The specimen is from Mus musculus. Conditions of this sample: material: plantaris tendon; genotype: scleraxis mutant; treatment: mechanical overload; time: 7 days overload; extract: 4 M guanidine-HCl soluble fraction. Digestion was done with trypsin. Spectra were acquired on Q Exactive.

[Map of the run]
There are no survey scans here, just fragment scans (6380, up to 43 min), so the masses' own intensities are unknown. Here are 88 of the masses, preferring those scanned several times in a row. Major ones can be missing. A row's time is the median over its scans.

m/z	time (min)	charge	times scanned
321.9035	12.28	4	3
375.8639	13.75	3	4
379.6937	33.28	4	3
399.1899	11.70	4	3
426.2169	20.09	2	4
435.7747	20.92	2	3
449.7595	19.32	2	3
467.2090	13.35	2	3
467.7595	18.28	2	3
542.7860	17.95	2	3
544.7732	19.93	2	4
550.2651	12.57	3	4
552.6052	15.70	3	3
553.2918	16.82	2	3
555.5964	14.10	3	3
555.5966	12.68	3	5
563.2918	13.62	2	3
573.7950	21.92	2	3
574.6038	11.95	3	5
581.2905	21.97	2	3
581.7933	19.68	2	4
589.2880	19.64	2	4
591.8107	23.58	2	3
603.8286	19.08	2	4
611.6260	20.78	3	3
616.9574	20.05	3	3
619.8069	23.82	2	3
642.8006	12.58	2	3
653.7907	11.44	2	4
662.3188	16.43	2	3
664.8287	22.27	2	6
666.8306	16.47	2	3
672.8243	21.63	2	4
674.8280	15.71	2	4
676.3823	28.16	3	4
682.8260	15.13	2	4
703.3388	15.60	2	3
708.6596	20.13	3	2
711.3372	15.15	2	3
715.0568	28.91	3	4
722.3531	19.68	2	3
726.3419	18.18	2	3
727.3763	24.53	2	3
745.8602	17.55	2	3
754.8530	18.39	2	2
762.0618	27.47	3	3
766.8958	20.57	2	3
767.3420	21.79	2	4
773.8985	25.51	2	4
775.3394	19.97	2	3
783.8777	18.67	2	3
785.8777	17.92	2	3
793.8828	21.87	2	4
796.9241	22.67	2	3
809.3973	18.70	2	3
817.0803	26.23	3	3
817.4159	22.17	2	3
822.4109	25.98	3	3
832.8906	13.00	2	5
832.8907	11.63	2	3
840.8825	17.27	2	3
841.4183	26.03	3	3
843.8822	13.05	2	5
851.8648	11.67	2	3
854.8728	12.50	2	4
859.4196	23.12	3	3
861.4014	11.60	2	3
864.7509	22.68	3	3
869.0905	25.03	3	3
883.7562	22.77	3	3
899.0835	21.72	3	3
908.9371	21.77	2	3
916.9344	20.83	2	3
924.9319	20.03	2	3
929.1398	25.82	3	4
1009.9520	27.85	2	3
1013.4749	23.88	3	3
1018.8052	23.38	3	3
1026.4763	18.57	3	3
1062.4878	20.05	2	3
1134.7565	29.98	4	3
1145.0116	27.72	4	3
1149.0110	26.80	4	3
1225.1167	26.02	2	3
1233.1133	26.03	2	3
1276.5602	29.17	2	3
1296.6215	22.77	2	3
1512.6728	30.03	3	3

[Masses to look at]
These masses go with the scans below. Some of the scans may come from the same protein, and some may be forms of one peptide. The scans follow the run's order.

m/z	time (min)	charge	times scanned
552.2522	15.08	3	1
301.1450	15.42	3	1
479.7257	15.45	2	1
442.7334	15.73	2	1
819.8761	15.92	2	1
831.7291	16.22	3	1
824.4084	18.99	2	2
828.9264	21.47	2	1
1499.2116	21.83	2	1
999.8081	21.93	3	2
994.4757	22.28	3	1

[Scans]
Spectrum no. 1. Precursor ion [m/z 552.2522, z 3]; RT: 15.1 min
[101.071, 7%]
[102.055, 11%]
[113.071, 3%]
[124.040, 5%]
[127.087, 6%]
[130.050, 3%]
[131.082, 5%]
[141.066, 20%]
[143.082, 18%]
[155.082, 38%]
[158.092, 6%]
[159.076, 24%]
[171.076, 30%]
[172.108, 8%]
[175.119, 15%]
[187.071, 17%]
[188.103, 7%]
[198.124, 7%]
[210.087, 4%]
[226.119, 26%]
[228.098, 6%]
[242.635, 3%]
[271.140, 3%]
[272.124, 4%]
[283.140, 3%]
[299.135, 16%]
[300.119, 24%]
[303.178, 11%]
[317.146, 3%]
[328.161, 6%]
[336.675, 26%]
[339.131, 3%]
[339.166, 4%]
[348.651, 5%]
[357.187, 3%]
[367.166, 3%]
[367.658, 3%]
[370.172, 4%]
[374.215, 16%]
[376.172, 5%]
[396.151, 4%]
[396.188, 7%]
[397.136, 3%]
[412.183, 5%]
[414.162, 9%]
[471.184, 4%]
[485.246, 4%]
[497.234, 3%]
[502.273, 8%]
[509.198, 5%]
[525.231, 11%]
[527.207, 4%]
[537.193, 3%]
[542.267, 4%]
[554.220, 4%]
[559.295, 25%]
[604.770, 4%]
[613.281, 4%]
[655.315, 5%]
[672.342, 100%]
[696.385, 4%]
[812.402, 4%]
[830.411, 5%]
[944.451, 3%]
Candidate: GEPGAP(ox)GENGTP(ox)GQAGAR [0.55]; GEP(ox)GAPGENGTP(ox)GQAGAR [0.20]
What each peak is (top candidate): 101.07 imm Q | 102.06 imm E | 127.09 int(PG-CO) | 143.08 int(P(ox)G-CO) | 155.08 int(PG) | 158.09 y1-NH3 | 159.08 a2 | 171.08 int(P(ox)G) | 175.12 y1 | 187.07 b2 | 226.12 int(PGA) | 272.12 int(GTP(ox)) | 299.14 int(P(ox)GQ) | 300.12 int(P(ox)GE) | 303.18 y3 | 328.16 y7-NH3++ | 336.68 y7++ | 339.17 int(PGAP(ox)) | 357.19 y4-NH3 | 370.17 int(P(ox)GQA) | 374.22 y4 | 396.19 int(PGAP(ox)G) | 412.18 b5 | 414.16 int(P(ox)GEN) | 471.18 int(P(ox)GENG) | 485.25 y5-NH3 | 497.23 a6 | 502.27 y5 | 525.23 b6 | 542.27 y6-NH3 | 559.30 y6 | 613.28 y13-H2O++ | 655.32 y7-NH3 | 672.34 y7 | 812.40 y9-H2O | 830.41 y9 | 944.45 y10

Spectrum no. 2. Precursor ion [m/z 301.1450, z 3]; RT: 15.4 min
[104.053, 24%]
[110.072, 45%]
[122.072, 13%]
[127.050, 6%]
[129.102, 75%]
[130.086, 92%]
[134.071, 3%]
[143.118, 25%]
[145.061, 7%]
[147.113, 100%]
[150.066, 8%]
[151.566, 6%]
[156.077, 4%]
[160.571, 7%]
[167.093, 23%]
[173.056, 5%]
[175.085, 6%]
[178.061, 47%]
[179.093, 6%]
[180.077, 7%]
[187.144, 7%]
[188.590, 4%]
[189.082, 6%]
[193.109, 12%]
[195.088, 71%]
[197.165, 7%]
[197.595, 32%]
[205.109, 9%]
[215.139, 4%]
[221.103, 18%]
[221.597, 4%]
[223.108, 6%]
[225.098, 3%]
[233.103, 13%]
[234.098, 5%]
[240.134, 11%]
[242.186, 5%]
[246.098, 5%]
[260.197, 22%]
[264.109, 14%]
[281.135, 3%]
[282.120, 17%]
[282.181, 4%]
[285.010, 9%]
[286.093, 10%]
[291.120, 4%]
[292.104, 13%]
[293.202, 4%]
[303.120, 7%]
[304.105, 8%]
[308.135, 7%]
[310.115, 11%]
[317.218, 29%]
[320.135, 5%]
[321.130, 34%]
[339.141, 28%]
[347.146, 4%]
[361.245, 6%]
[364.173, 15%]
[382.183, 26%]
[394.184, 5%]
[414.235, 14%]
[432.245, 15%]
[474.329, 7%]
Candidate: GHSGMDGLK [0.99]
What each peak is: 104.05 imm M | 110.07 imm H | 127.05 int(SG-H2O) | 129.10 y1-H2O | 130.09 y1-NH3 | 145.06 int(SG) | 147.11 y1 | 167.09 a2 | 173.06 int(DG) | 195.09 b2 | 225.10 int(HS) | 242.19 y2-H2O | 260.20 y2 | 264.11 b3-H2O | 282.12 b3 | 317.22 y3 | 321.13 b4-H2O | 339.14 b4 | 414.24 y4-H2O | 432.25 y4

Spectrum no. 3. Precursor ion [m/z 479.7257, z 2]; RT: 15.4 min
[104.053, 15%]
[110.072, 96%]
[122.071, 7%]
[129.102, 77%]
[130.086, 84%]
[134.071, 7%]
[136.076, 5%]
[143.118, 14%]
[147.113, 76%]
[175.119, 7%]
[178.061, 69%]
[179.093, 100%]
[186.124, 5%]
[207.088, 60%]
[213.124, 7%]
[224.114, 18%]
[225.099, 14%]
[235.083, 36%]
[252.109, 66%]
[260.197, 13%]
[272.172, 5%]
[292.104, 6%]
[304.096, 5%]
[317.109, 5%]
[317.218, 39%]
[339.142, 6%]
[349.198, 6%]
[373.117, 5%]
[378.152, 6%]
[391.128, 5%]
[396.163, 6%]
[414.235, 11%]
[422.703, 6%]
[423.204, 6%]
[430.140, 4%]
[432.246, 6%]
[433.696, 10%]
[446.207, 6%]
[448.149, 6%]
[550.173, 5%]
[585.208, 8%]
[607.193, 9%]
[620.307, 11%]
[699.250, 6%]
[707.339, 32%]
Against scan 2, this peptide measures about 57.02 Da heavier. Recurring here: that scan's y1, y2, y3 and y4. Moved by the same mass: that scan's b2 to 252.11, b3 to 339.14, b4 to 396.16.
Candidate: (cam)-GHSGMDGLK [0.90]
What each peak is: 104.05 imm M | 110.07 imm H | 129.10 y1-H2O | 130.09 y1-NH3 | 147.11 y1 | 207.09 int(HS-H2O) | 224.11 a2 | 225.10 int(HS) | 252.11 b2 | 260.20 y2 | 304.10 int(GMD) | 317.22 y3 | 339.14 b3 | 378.15 b4-H2O | 391.13 int(SGMD) | 396.16 b4 | 414.24 y4-H2O | 422.70 y8++ | 423.20 y8++ 13C | 432.25 y4 | 620.31 y6 | 699.25 b7 | 707.34 y7

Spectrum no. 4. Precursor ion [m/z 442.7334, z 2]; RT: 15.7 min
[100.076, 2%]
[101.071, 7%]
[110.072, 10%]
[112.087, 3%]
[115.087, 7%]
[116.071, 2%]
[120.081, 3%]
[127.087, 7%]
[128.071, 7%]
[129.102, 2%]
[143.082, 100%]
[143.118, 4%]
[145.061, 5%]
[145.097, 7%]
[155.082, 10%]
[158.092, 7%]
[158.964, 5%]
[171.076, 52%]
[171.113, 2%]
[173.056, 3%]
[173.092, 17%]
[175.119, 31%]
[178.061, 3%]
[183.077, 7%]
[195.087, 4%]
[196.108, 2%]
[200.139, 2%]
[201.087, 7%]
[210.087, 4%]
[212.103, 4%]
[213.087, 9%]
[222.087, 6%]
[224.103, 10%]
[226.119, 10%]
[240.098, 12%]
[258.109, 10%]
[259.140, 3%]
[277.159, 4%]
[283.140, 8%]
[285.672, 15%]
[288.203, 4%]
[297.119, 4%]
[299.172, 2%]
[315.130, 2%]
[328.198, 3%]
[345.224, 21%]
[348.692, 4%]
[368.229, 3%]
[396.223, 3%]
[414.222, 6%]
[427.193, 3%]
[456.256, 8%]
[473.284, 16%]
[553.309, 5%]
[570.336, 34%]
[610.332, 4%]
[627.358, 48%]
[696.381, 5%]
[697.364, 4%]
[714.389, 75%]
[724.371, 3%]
Candidate: QEGPVAQR [0.60]
What each peak is: 101.07 a1 | 112.09 imm R-NH3 | 158.09 y1-NH3 | 175.12 y1 | 240.10 b2-H2O | 258.11 b2 | 277.16 y5-NH3++ | 285.67 y5++ | 297.12 b3-H2O | 299.17 int(VAQ) | 315.13 b3 | 396.22 int(PVAQ) | 456.26 y4-NH3 | 473.28 y4 | 553.31 y5-NH3 | 570.34 y5 | 610.33 y6-NH3 | 627.36 y6

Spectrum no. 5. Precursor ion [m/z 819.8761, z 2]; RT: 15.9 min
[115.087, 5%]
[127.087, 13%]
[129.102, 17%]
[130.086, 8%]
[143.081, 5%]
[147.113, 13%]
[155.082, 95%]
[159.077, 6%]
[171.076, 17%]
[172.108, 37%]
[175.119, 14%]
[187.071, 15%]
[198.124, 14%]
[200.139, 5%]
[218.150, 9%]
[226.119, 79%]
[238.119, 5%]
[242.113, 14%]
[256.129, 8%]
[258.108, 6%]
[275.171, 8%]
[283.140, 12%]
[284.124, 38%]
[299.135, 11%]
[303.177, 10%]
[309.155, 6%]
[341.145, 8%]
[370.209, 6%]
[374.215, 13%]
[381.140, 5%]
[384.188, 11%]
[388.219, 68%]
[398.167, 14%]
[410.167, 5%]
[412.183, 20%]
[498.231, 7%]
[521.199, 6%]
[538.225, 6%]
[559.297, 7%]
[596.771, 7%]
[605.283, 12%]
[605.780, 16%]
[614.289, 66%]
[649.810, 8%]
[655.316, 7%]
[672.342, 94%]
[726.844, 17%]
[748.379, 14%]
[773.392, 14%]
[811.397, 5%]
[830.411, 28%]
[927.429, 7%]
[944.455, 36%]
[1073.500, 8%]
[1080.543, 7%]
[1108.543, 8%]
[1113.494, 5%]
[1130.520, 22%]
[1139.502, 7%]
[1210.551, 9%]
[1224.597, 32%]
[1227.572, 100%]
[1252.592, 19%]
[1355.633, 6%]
Candidate: GEPGAPGENGTP(ox)GQAGAR [0.90]
What each peak is: 127.09 int(PG-CO) | 143.08 int(P(ox)G-CO) | 155.08 int(PG) | 159.08 a2 | 171.08 int(P(ox)G) | 175.12 y1 | 187.07 b2 | 226.12 int(PGA) | 256.13 a3 | 283.14 int(GAPG) | 284.12 b3 | 299.14 int(P(ox)GQ) | 303.18 y3 | 341.15 b4 | 374.22 y4 | 384.19 a5 | 398.17 int(PGEN) | 412.18 b5 | 498.23 int(P(ox)GQAGA) | 559.30 y6 | 605.28 y13-H2O++ | 605.78 y13-NH3++ | 614.29 y13++ | 649.81 y14++ | 655.32 y7-NH3 | 672.34 y7 | 726.84 y16++ | 773.39 y8 | 830.41 y9 | 927.43 y10-NH3 | 944.46 y10 | 1073.50 y11 | 1113.49 y12-NH3 | 1130.52 y12 | 1210.55 y13-NH3 | 1227.57 y13 | 1355.63 y15

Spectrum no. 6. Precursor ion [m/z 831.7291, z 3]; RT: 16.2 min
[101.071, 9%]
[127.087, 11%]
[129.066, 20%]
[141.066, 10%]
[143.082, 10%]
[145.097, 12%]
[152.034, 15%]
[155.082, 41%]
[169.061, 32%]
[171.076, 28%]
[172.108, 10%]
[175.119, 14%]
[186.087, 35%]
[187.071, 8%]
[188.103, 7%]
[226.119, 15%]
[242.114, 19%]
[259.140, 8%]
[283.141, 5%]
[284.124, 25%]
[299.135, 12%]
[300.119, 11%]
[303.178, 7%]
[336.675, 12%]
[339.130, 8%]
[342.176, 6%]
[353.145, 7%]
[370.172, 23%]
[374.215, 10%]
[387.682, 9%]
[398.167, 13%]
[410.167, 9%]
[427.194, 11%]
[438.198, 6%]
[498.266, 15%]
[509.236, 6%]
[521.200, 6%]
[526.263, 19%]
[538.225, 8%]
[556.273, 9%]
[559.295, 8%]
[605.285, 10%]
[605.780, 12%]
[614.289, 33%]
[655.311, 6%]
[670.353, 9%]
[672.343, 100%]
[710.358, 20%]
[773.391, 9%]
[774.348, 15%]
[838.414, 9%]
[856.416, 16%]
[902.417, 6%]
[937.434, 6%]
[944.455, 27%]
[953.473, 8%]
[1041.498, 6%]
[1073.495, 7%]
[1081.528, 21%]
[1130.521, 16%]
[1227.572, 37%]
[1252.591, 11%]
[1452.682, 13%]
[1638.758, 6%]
Compared with scan 5, this peptide measures about 854.43 Da heavier. Shared peaks include scan 5's y6, y7, y8, y10, y11, y12, y13 and y13++.
Candidate: GQP(ox)GAQGVKGEP(ox)GAPGENGTP(ox)GQAGAR [0.70]
What each peak is: 101.07 imm Q | 127.09 int(PG-CO) | 129.07 int(GA) | 143.08 int(P(ox)G-CO) | 155.08 int(PG) | 169.06 b2-NH3 | 171.08 int(P(ox)G) | 175.12 y1 | 186.09 b2 | 187.07 int(GE) | 226.12 int(GAP) | 242.11 int(QP(ox)) | 283.14 int(GAPG) | 284.12 int(PGE) | 299.14 b3 | 300.12 int(GEP(ox)) | 303.18 y3 | 336.68 y7++ | 339.13 b4-NH3 | 370.17 int(QP(ox)GA) | 374.22 y4 | 398.17 int(PGEN) | 410.17 b5-NH3 | 427.19 b5 | 526.26 int(P(ox)GAQGV) | 538.23 b6-NH3 | 559.30 y6 | 605.29 y13-H2O++ | 605.78 y13-NH3++ | 614.29 y13++ | 655.31 y7-NH3 | 672.34 y7 | 773.39 y8 | 902.42 b20-H2O++ | 944.46 y10 | 1073.50 y11 | 1130.52 y12 | 1227.57 y13

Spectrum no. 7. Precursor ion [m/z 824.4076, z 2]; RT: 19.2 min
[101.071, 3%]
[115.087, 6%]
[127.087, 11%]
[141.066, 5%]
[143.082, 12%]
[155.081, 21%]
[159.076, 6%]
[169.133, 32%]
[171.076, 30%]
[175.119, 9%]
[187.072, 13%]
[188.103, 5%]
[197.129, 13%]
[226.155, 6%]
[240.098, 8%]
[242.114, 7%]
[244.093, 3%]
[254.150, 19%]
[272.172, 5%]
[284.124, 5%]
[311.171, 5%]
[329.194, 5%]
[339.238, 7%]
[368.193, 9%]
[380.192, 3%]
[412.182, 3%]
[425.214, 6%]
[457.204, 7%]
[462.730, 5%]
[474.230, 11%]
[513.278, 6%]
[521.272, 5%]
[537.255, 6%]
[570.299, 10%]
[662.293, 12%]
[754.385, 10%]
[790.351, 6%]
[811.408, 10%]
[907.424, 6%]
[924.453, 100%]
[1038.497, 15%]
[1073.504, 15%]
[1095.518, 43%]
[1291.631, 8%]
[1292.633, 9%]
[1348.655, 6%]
Candidate: GELGPVGNP(ox)GP(ox)AGP(ox)AGPR [0.75]
What each peak is: 127.09 int(GP-CO) | 143.08 int(P(ox)G-CO) | 155.08 int(GP) | 159.08 a2 | 169.13 int(PV-CO) | 171.08 int(P(ox)G) | 175.12 y1 | 187.07 b2 | 197.13 int(PV) | 242.11 int(GP(ox)A) | 254.15 int(GPV) | 272.17 y2 | 284.12 int(P(ox)GP(ox)) | 311.17 int(GPVG) | 329.19 y3 | 368.19 int(PVGN) | 412.18 int(P(ox)GP(ox)AG) | 462.73 y10++ | 513.28 y5 | 570.30 y6 | 754.39 y8 | 811.41 y9 | 907.42 y10-NH3 | 924.45 y10 | 1038.50 y11 | 1095.52 y12 | 1291.63 y14 | 1292.63 y14 13C | 1348.66 y15

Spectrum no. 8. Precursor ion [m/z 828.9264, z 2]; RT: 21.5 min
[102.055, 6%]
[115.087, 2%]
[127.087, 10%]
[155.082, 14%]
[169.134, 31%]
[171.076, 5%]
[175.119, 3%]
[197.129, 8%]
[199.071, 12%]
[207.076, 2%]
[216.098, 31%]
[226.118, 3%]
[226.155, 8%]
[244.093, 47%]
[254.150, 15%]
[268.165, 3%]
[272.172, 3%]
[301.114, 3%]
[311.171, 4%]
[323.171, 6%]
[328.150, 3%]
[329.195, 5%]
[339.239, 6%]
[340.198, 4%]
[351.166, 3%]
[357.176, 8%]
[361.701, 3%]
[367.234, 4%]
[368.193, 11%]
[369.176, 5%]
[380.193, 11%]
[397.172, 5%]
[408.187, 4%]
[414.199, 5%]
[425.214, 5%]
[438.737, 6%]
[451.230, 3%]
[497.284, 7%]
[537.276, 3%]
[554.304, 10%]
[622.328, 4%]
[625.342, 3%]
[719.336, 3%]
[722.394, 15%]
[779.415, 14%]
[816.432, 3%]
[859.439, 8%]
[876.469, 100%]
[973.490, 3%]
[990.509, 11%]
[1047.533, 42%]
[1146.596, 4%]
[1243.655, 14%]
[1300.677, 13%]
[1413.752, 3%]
Candidate: (cam)-GELGPVGNPGPAGPAGPR [0.70]
What each peak is: 102.06 imm E | 127.09 int(GP-CO) | 155.08 int(GP) | 169.13 int(PV-CO) | 175.12 y1 | 197.13 int(PV) | 216.10 a2 | 226.12 int(GPA) | 244.09 b2 | 254.15 int(GPV) | 268.17 int(LGP) | 272.17 y2 | 311.17 int(GPVG) | 323.17 int(PGPA) | 329.20 y3 | 357.18 b3 | 367.23 int(LGPV) | 368.19 int(PVGN) | 380.19 int(PGPAG) | 414.20 b4 | 438.74 y10++ | 451.23 int(PAGPAG) | 497.28 y5 | 537.28 y6-NH3 | 554.30 y6 | 622.33 y14++ | 625.34 y7 | 722.39 y8 | 779.42 y9 | 859.44 y10-NH3 | 876.47 y10 | 973.49 y11-NH3 | 990.51 y11 | 1047.53 y12 | 1146.60 y13 | 1243.66 y14 | 1300.68 y15 | 1413.75 y16

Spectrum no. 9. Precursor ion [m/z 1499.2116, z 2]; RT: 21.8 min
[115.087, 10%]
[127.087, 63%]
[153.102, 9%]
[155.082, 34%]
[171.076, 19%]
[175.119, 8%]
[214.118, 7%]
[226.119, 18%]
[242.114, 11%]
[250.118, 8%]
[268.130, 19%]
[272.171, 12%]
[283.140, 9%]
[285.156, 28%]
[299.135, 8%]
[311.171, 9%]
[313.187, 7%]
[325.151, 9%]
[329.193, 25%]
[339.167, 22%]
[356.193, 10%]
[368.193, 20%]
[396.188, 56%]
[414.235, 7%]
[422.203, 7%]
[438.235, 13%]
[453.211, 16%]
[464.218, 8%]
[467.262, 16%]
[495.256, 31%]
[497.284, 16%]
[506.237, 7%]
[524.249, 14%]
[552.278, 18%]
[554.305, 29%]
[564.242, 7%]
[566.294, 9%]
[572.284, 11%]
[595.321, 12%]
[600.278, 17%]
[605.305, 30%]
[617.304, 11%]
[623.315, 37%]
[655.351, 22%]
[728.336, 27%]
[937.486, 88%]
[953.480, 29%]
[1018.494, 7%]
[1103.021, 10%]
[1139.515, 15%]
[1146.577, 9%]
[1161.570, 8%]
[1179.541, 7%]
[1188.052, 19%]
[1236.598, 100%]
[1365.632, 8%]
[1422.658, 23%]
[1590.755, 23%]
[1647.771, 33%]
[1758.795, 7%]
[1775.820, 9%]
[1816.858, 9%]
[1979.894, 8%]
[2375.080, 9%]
Candidate: GPP(ox)GAVGAP(ox)GPQGFQGPAGEP(ox)GEPGQTGPAGPR [0.60]; GPP(ox)GAVGAP(ox)GPQGFQGPAGEPGEP(ox)GQTGPAGPR [0.05]
What each peak is (top candidate): 127.09 a2 | 155.08 b2 | 171.08 int(P(ox)G) | 175.12 y1 | 226.12 int(PQ) | 242.11 int(P(ox)GA) | 250.12 b3-H2O | 268.13 b3 | 272.17 y2 | 283.14 int(GPQ) | 285.16 int(GAVG) | 299.14 int(GAP(ox)G) | 325.15 b4 | 329.19 y3 | 339.17 int(PP(ox)GA) | 368.19 a5 | 396.19 b5 | 438.24 int(PP(ox)GAV) | 453.21 int(P(ox)GPQG) | 467.26 a6 | 495.26 b6 | 497.28 y5 | 552.28 b7 | 554.31 y6 | 595.32 a8 | 600.28 int(P(ox)GPQGF) | 605.31 b8-H2O | 623.32 b8 | 655.35 y7 | 937.49 y10 | 1018.49 b12 | 1103.02 y23++ | 1179.54 y25-NH3++ | 1188.05 y25++ | 1236.60 y13 | 1365.63 y14 | 1422.66 y15 | 1590.76 y17 | 1647.77 y18 | 1758.80 y19-NH3 | 1775.82 y19 | 2375.08 y25

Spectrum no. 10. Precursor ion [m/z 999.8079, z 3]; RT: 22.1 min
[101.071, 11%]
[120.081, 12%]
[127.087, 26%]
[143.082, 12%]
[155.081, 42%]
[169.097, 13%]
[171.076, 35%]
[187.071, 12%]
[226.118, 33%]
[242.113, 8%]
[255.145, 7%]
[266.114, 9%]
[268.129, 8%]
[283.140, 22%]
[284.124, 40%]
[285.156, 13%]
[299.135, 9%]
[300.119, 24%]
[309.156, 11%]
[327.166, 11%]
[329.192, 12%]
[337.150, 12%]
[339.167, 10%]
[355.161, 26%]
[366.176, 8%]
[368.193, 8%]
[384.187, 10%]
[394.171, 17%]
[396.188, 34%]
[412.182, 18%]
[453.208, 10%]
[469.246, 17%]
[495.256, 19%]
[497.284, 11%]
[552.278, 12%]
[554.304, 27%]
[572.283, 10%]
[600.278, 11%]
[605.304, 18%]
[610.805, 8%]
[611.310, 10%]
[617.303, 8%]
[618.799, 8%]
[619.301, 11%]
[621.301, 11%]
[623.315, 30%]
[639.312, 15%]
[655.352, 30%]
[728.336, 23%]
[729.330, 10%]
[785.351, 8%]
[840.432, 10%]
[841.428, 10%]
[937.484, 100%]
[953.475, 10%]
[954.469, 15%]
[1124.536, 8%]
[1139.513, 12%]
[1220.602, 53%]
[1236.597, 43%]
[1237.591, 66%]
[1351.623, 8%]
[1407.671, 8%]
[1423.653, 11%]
Candidate: GPP(ox)GAVGAP(ox)GPQGFQGPAGEP(ox)GEPGQTGPAGPR [0.25]
What each peak is: 101.07 imm Q | 120.08 imm F | 127.09 a2 | 143.08 int(P(ox)G-CO) | 155.08 b2 | 169.10 int(PA) | 171.08 int(P(ox)G) | 187.07 int(GE) | 226.12 int(PQ) | 242.11 int(P(ox)GA) | 255.15 y2-NH3 | 266.11 int(GEP-H2O) | 268.13 b3 | 283.14 int(GPQ) | 284.12 int(GEP) | 285.16 int(GAVG) | 299.14 int(GAP(ox)G) | 300.12 int(GEP(ox)) | 327.17 int(TGPA) | 329.19 y3 | 339.17 int(PP(ox)GA) | 355.16 int(PAGE) | 368.19 a5 | 384.19 int(PGQT) | 396.19 b5 | 412.18 int(EPGQ) | 453.21 int(P(ox)GPQG) | 469.25 y10++ | 495.26 b6 | 497.28 y5 | 552.28 b7 | 554.30 y6 | 600.28 int(P(ox)GPQGF) | 605.30 b8-H2O | 618.80 y13++ | 619.30 y13++ 13C | 623.32 b8 | 655.35 y7 | 840.43 y9 | 937.48 y10 | 1236.60 y13 | 1237.59 y13 13C | 1407.67 b16

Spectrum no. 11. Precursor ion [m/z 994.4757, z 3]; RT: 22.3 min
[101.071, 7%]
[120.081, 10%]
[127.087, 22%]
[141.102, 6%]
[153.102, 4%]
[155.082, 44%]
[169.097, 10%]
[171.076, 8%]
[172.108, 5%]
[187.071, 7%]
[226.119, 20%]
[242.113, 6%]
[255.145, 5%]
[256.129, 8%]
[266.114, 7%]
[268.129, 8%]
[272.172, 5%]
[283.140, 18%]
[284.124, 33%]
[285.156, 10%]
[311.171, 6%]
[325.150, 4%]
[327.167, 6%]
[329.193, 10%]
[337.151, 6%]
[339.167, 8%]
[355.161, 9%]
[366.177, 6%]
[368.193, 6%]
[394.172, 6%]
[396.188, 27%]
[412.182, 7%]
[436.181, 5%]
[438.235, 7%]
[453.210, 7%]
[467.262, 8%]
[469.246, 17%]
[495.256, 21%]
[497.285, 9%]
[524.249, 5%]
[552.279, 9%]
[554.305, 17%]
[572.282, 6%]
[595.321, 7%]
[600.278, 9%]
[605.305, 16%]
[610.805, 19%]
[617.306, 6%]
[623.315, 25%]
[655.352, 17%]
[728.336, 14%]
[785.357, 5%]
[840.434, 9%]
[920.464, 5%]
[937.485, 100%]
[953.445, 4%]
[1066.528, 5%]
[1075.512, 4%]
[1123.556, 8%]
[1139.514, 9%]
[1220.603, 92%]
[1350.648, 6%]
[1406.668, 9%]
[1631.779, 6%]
Candidate: GPP(ox)GAVGAP(ox)GPQGFQGPAGEPGEPGQTGPAGPR [0.60]; GP(ox)PGAVGAP(ox)GPQGFQGPAGEPGEPGQTGPAGPR [0.05]
What each peak is (top candidate): 101.07 imm Q | 120.08 imm F | 127.09 a2 | 141.10 int(PA-CO) | 155.08 b2 | 169.10 int(PA) | 171.08 int(P(ox)G) | 187.07 int(GE) | 226.12 int(PQ) | 242.11 int(P(ox)GA) | 255.15 y2-NH3 | 256.13 int(TGP) | 266.11 int(GEP-H2O) | 268.13 b3 | 272.17 y2 | 283.14 int(GPQ) | 284.12 int(GEP) | 285.16 int(GAVG) | 325.15 b4 | 327.17 int(TGPA) | 329.19 y3 | 339.17 int(PP(ox)GA) | 355.16 int(PAGE) | 368.19 a5 | 396.19 b5 | 412.18 int(EPGQ) | 438.24 int(PP(ox)GAV) | 453.21 int(P(ox)GPQG) | 467.26 a6 | 469.25 y10++ | 495.26 b6 | 497.29 y5 | 552.28 b7 | 554.31 y6 | 595.32 a8 | 600.28 int(P(ox)GPQGF) | 605.31 b8-H2O | 610.81 y13++ | 623.32 b8 | 655.35 y7 | 840.43 y9 | 920.46 y10-NH3 | 937.49 y10 | 1066.53 y11 | 1075.51 b13 | 1123.56 y12 | 1220.60 y13 | 1350.65 b15 | 1406.67 y15 | 1631.78 y18

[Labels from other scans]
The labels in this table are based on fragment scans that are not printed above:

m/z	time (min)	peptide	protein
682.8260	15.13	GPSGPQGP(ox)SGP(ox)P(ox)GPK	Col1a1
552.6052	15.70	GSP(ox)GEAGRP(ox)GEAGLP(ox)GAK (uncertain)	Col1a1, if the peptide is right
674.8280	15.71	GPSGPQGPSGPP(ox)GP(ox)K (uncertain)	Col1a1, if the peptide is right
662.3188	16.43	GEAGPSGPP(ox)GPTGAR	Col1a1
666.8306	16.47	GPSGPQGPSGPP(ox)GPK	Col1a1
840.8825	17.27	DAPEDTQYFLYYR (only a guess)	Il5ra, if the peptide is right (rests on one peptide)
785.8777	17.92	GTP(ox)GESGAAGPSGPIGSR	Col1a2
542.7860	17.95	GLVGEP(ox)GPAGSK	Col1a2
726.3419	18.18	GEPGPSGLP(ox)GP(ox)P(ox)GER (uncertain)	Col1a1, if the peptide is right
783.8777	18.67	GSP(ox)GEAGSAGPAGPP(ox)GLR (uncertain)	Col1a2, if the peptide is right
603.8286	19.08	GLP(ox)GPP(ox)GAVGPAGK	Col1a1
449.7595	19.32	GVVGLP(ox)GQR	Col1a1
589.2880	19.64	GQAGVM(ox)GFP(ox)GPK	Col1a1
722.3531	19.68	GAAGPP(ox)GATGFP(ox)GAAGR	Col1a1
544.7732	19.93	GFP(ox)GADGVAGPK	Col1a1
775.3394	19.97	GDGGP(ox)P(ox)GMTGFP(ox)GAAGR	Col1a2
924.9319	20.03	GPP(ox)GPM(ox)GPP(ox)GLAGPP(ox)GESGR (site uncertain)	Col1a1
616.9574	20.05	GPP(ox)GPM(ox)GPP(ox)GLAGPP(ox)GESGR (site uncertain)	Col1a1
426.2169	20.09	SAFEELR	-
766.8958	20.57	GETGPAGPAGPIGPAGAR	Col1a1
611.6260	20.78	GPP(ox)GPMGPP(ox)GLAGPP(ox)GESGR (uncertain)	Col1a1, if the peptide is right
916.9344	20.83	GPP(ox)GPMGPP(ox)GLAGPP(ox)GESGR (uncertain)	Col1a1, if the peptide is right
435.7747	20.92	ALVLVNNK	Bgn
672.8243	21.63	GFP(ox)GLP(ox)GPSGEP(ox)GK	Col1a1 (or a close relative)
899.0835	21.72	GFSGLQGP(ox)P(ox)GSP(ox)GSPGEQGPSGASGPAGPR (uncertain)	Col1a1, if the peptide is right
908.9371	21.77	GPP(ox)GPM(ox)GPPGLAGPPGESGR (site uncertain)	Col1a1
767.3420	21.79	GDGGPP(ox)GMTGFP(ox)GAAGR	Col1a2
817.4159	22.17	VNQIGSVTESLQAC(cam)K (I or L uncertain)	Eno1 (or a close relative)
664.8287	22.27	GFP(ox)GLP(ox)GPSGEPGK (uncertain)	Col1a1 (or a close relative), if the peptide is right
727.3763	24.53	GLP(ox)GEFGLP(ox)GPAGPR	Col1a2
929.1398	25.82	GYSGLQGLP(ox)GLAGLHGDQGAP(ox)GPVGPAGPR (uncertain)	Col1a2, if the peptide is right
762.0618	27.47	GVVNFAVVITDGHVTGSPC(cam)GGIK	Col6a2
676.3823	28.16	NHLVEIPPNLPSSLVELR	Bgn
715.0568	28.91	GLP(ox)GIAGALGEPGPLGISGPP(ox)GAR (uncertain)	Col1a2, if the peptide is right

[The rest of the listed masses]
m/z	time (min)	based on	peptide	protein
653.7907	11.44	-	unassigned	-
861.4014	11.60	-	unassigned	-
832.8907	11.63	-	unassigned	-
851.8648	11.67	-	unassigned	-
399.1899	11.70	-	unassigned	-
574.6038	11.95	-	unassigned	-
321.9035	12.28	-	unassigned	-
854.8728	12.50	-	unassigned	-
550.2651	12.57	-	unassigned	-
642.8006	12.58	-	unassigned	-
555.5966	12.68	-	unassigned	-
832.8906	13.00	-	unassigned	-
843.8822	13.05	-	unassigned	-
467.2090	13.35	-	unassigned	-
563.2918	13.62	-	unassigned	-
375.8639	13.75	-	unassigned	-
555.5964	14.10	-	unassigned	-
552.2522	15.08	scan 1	GEPGAP(ox)GENGTP(ox)GQAGAR (uncertain)	Col1a2, if the peptide is right
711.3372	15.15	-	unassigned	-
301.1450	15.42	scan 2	GHSGMDGLK	Col1a2
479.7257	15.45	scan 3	(cam)-GHSGMDGLK	Col1a2
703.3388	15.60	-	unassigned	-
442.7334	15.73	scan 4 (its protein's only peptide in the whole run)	QEGPVAQR (uncertain)	Cacna1i, if the peptide is right (rests on one peptide)
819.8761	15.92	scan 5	GEPGAPGENGTP(ox)GQAGAR	Col1a2
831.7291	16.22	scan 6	GQP(ox)GAQGVKGEP(ox)GAPGENGTP(ox)GQAGAR (uncertain)	Col1a2, if the peptide is right
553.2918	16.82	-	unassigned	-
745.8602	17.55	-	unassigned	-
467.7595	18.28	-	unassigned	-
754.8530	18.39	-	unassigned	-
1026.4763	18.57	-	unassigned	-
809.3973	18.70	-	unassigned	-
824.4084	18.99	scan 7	GELGPVGNP(ox)GP(ox)AGP(ox)AGPR (uncertain)	Col1a2, if the peptide is right
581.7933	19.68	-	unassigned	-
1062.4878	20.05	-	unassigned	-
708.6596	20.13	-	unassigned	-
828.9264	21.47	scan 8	(cam)-GELGPVGNPGPAGPAGPR (uncertain)	Col1a2, if the peptide is right
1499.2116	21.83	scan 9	GPP(ox)GAVGAP(ox)GPQGFQGPAGEP(ox)GEPGQTGPAGPR (uncertain)	Col1a2, if the peptide is right
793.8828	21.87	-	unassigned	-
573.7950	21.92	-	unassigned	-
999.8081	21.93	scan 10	GPP(ox)GAVGAP(ox)GPQGFQGPAGEP(ox)GEPGQTGPAGPR (only a guess)	Col1a2, if the peptide is right
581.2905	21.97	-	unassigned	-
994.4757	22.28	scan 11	GPP(ox)GAVGAP(ox)GPQGFQGPAGEPGEPGQTGPAGPR (uncertain)	Col1a2, if the peptide is right
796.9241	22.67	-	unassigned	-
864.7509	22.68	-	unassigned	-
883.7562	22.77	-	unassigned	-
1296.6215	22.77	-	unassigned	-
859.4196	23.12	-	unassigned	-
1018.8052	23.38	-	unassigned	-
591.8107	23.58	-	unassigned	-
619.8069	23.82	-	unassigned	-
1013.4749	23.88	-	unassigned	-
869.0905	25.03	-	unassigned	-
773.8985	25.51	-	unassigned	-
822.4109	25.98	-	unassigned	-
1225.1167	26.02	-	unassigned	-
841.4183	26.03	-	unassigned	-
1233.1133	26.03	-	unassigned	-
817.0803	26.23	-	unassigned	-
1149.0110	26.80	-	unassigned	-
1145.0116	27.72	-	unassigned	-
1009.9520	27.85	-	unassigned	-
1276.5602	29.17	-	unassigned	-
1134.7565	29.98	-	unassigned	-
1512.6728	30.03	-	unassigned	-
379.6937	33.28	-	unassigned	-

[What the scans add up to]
- Scans 2, 3 and 5: 2 peptides of Collagen alpha-2(I) chain (Col1a2, Q01149). These scans cover residues 187-195 and 205-222 of its 1372 residues. Scans 1, 6, 7, 8, 9, 10 and 11 may belong here too.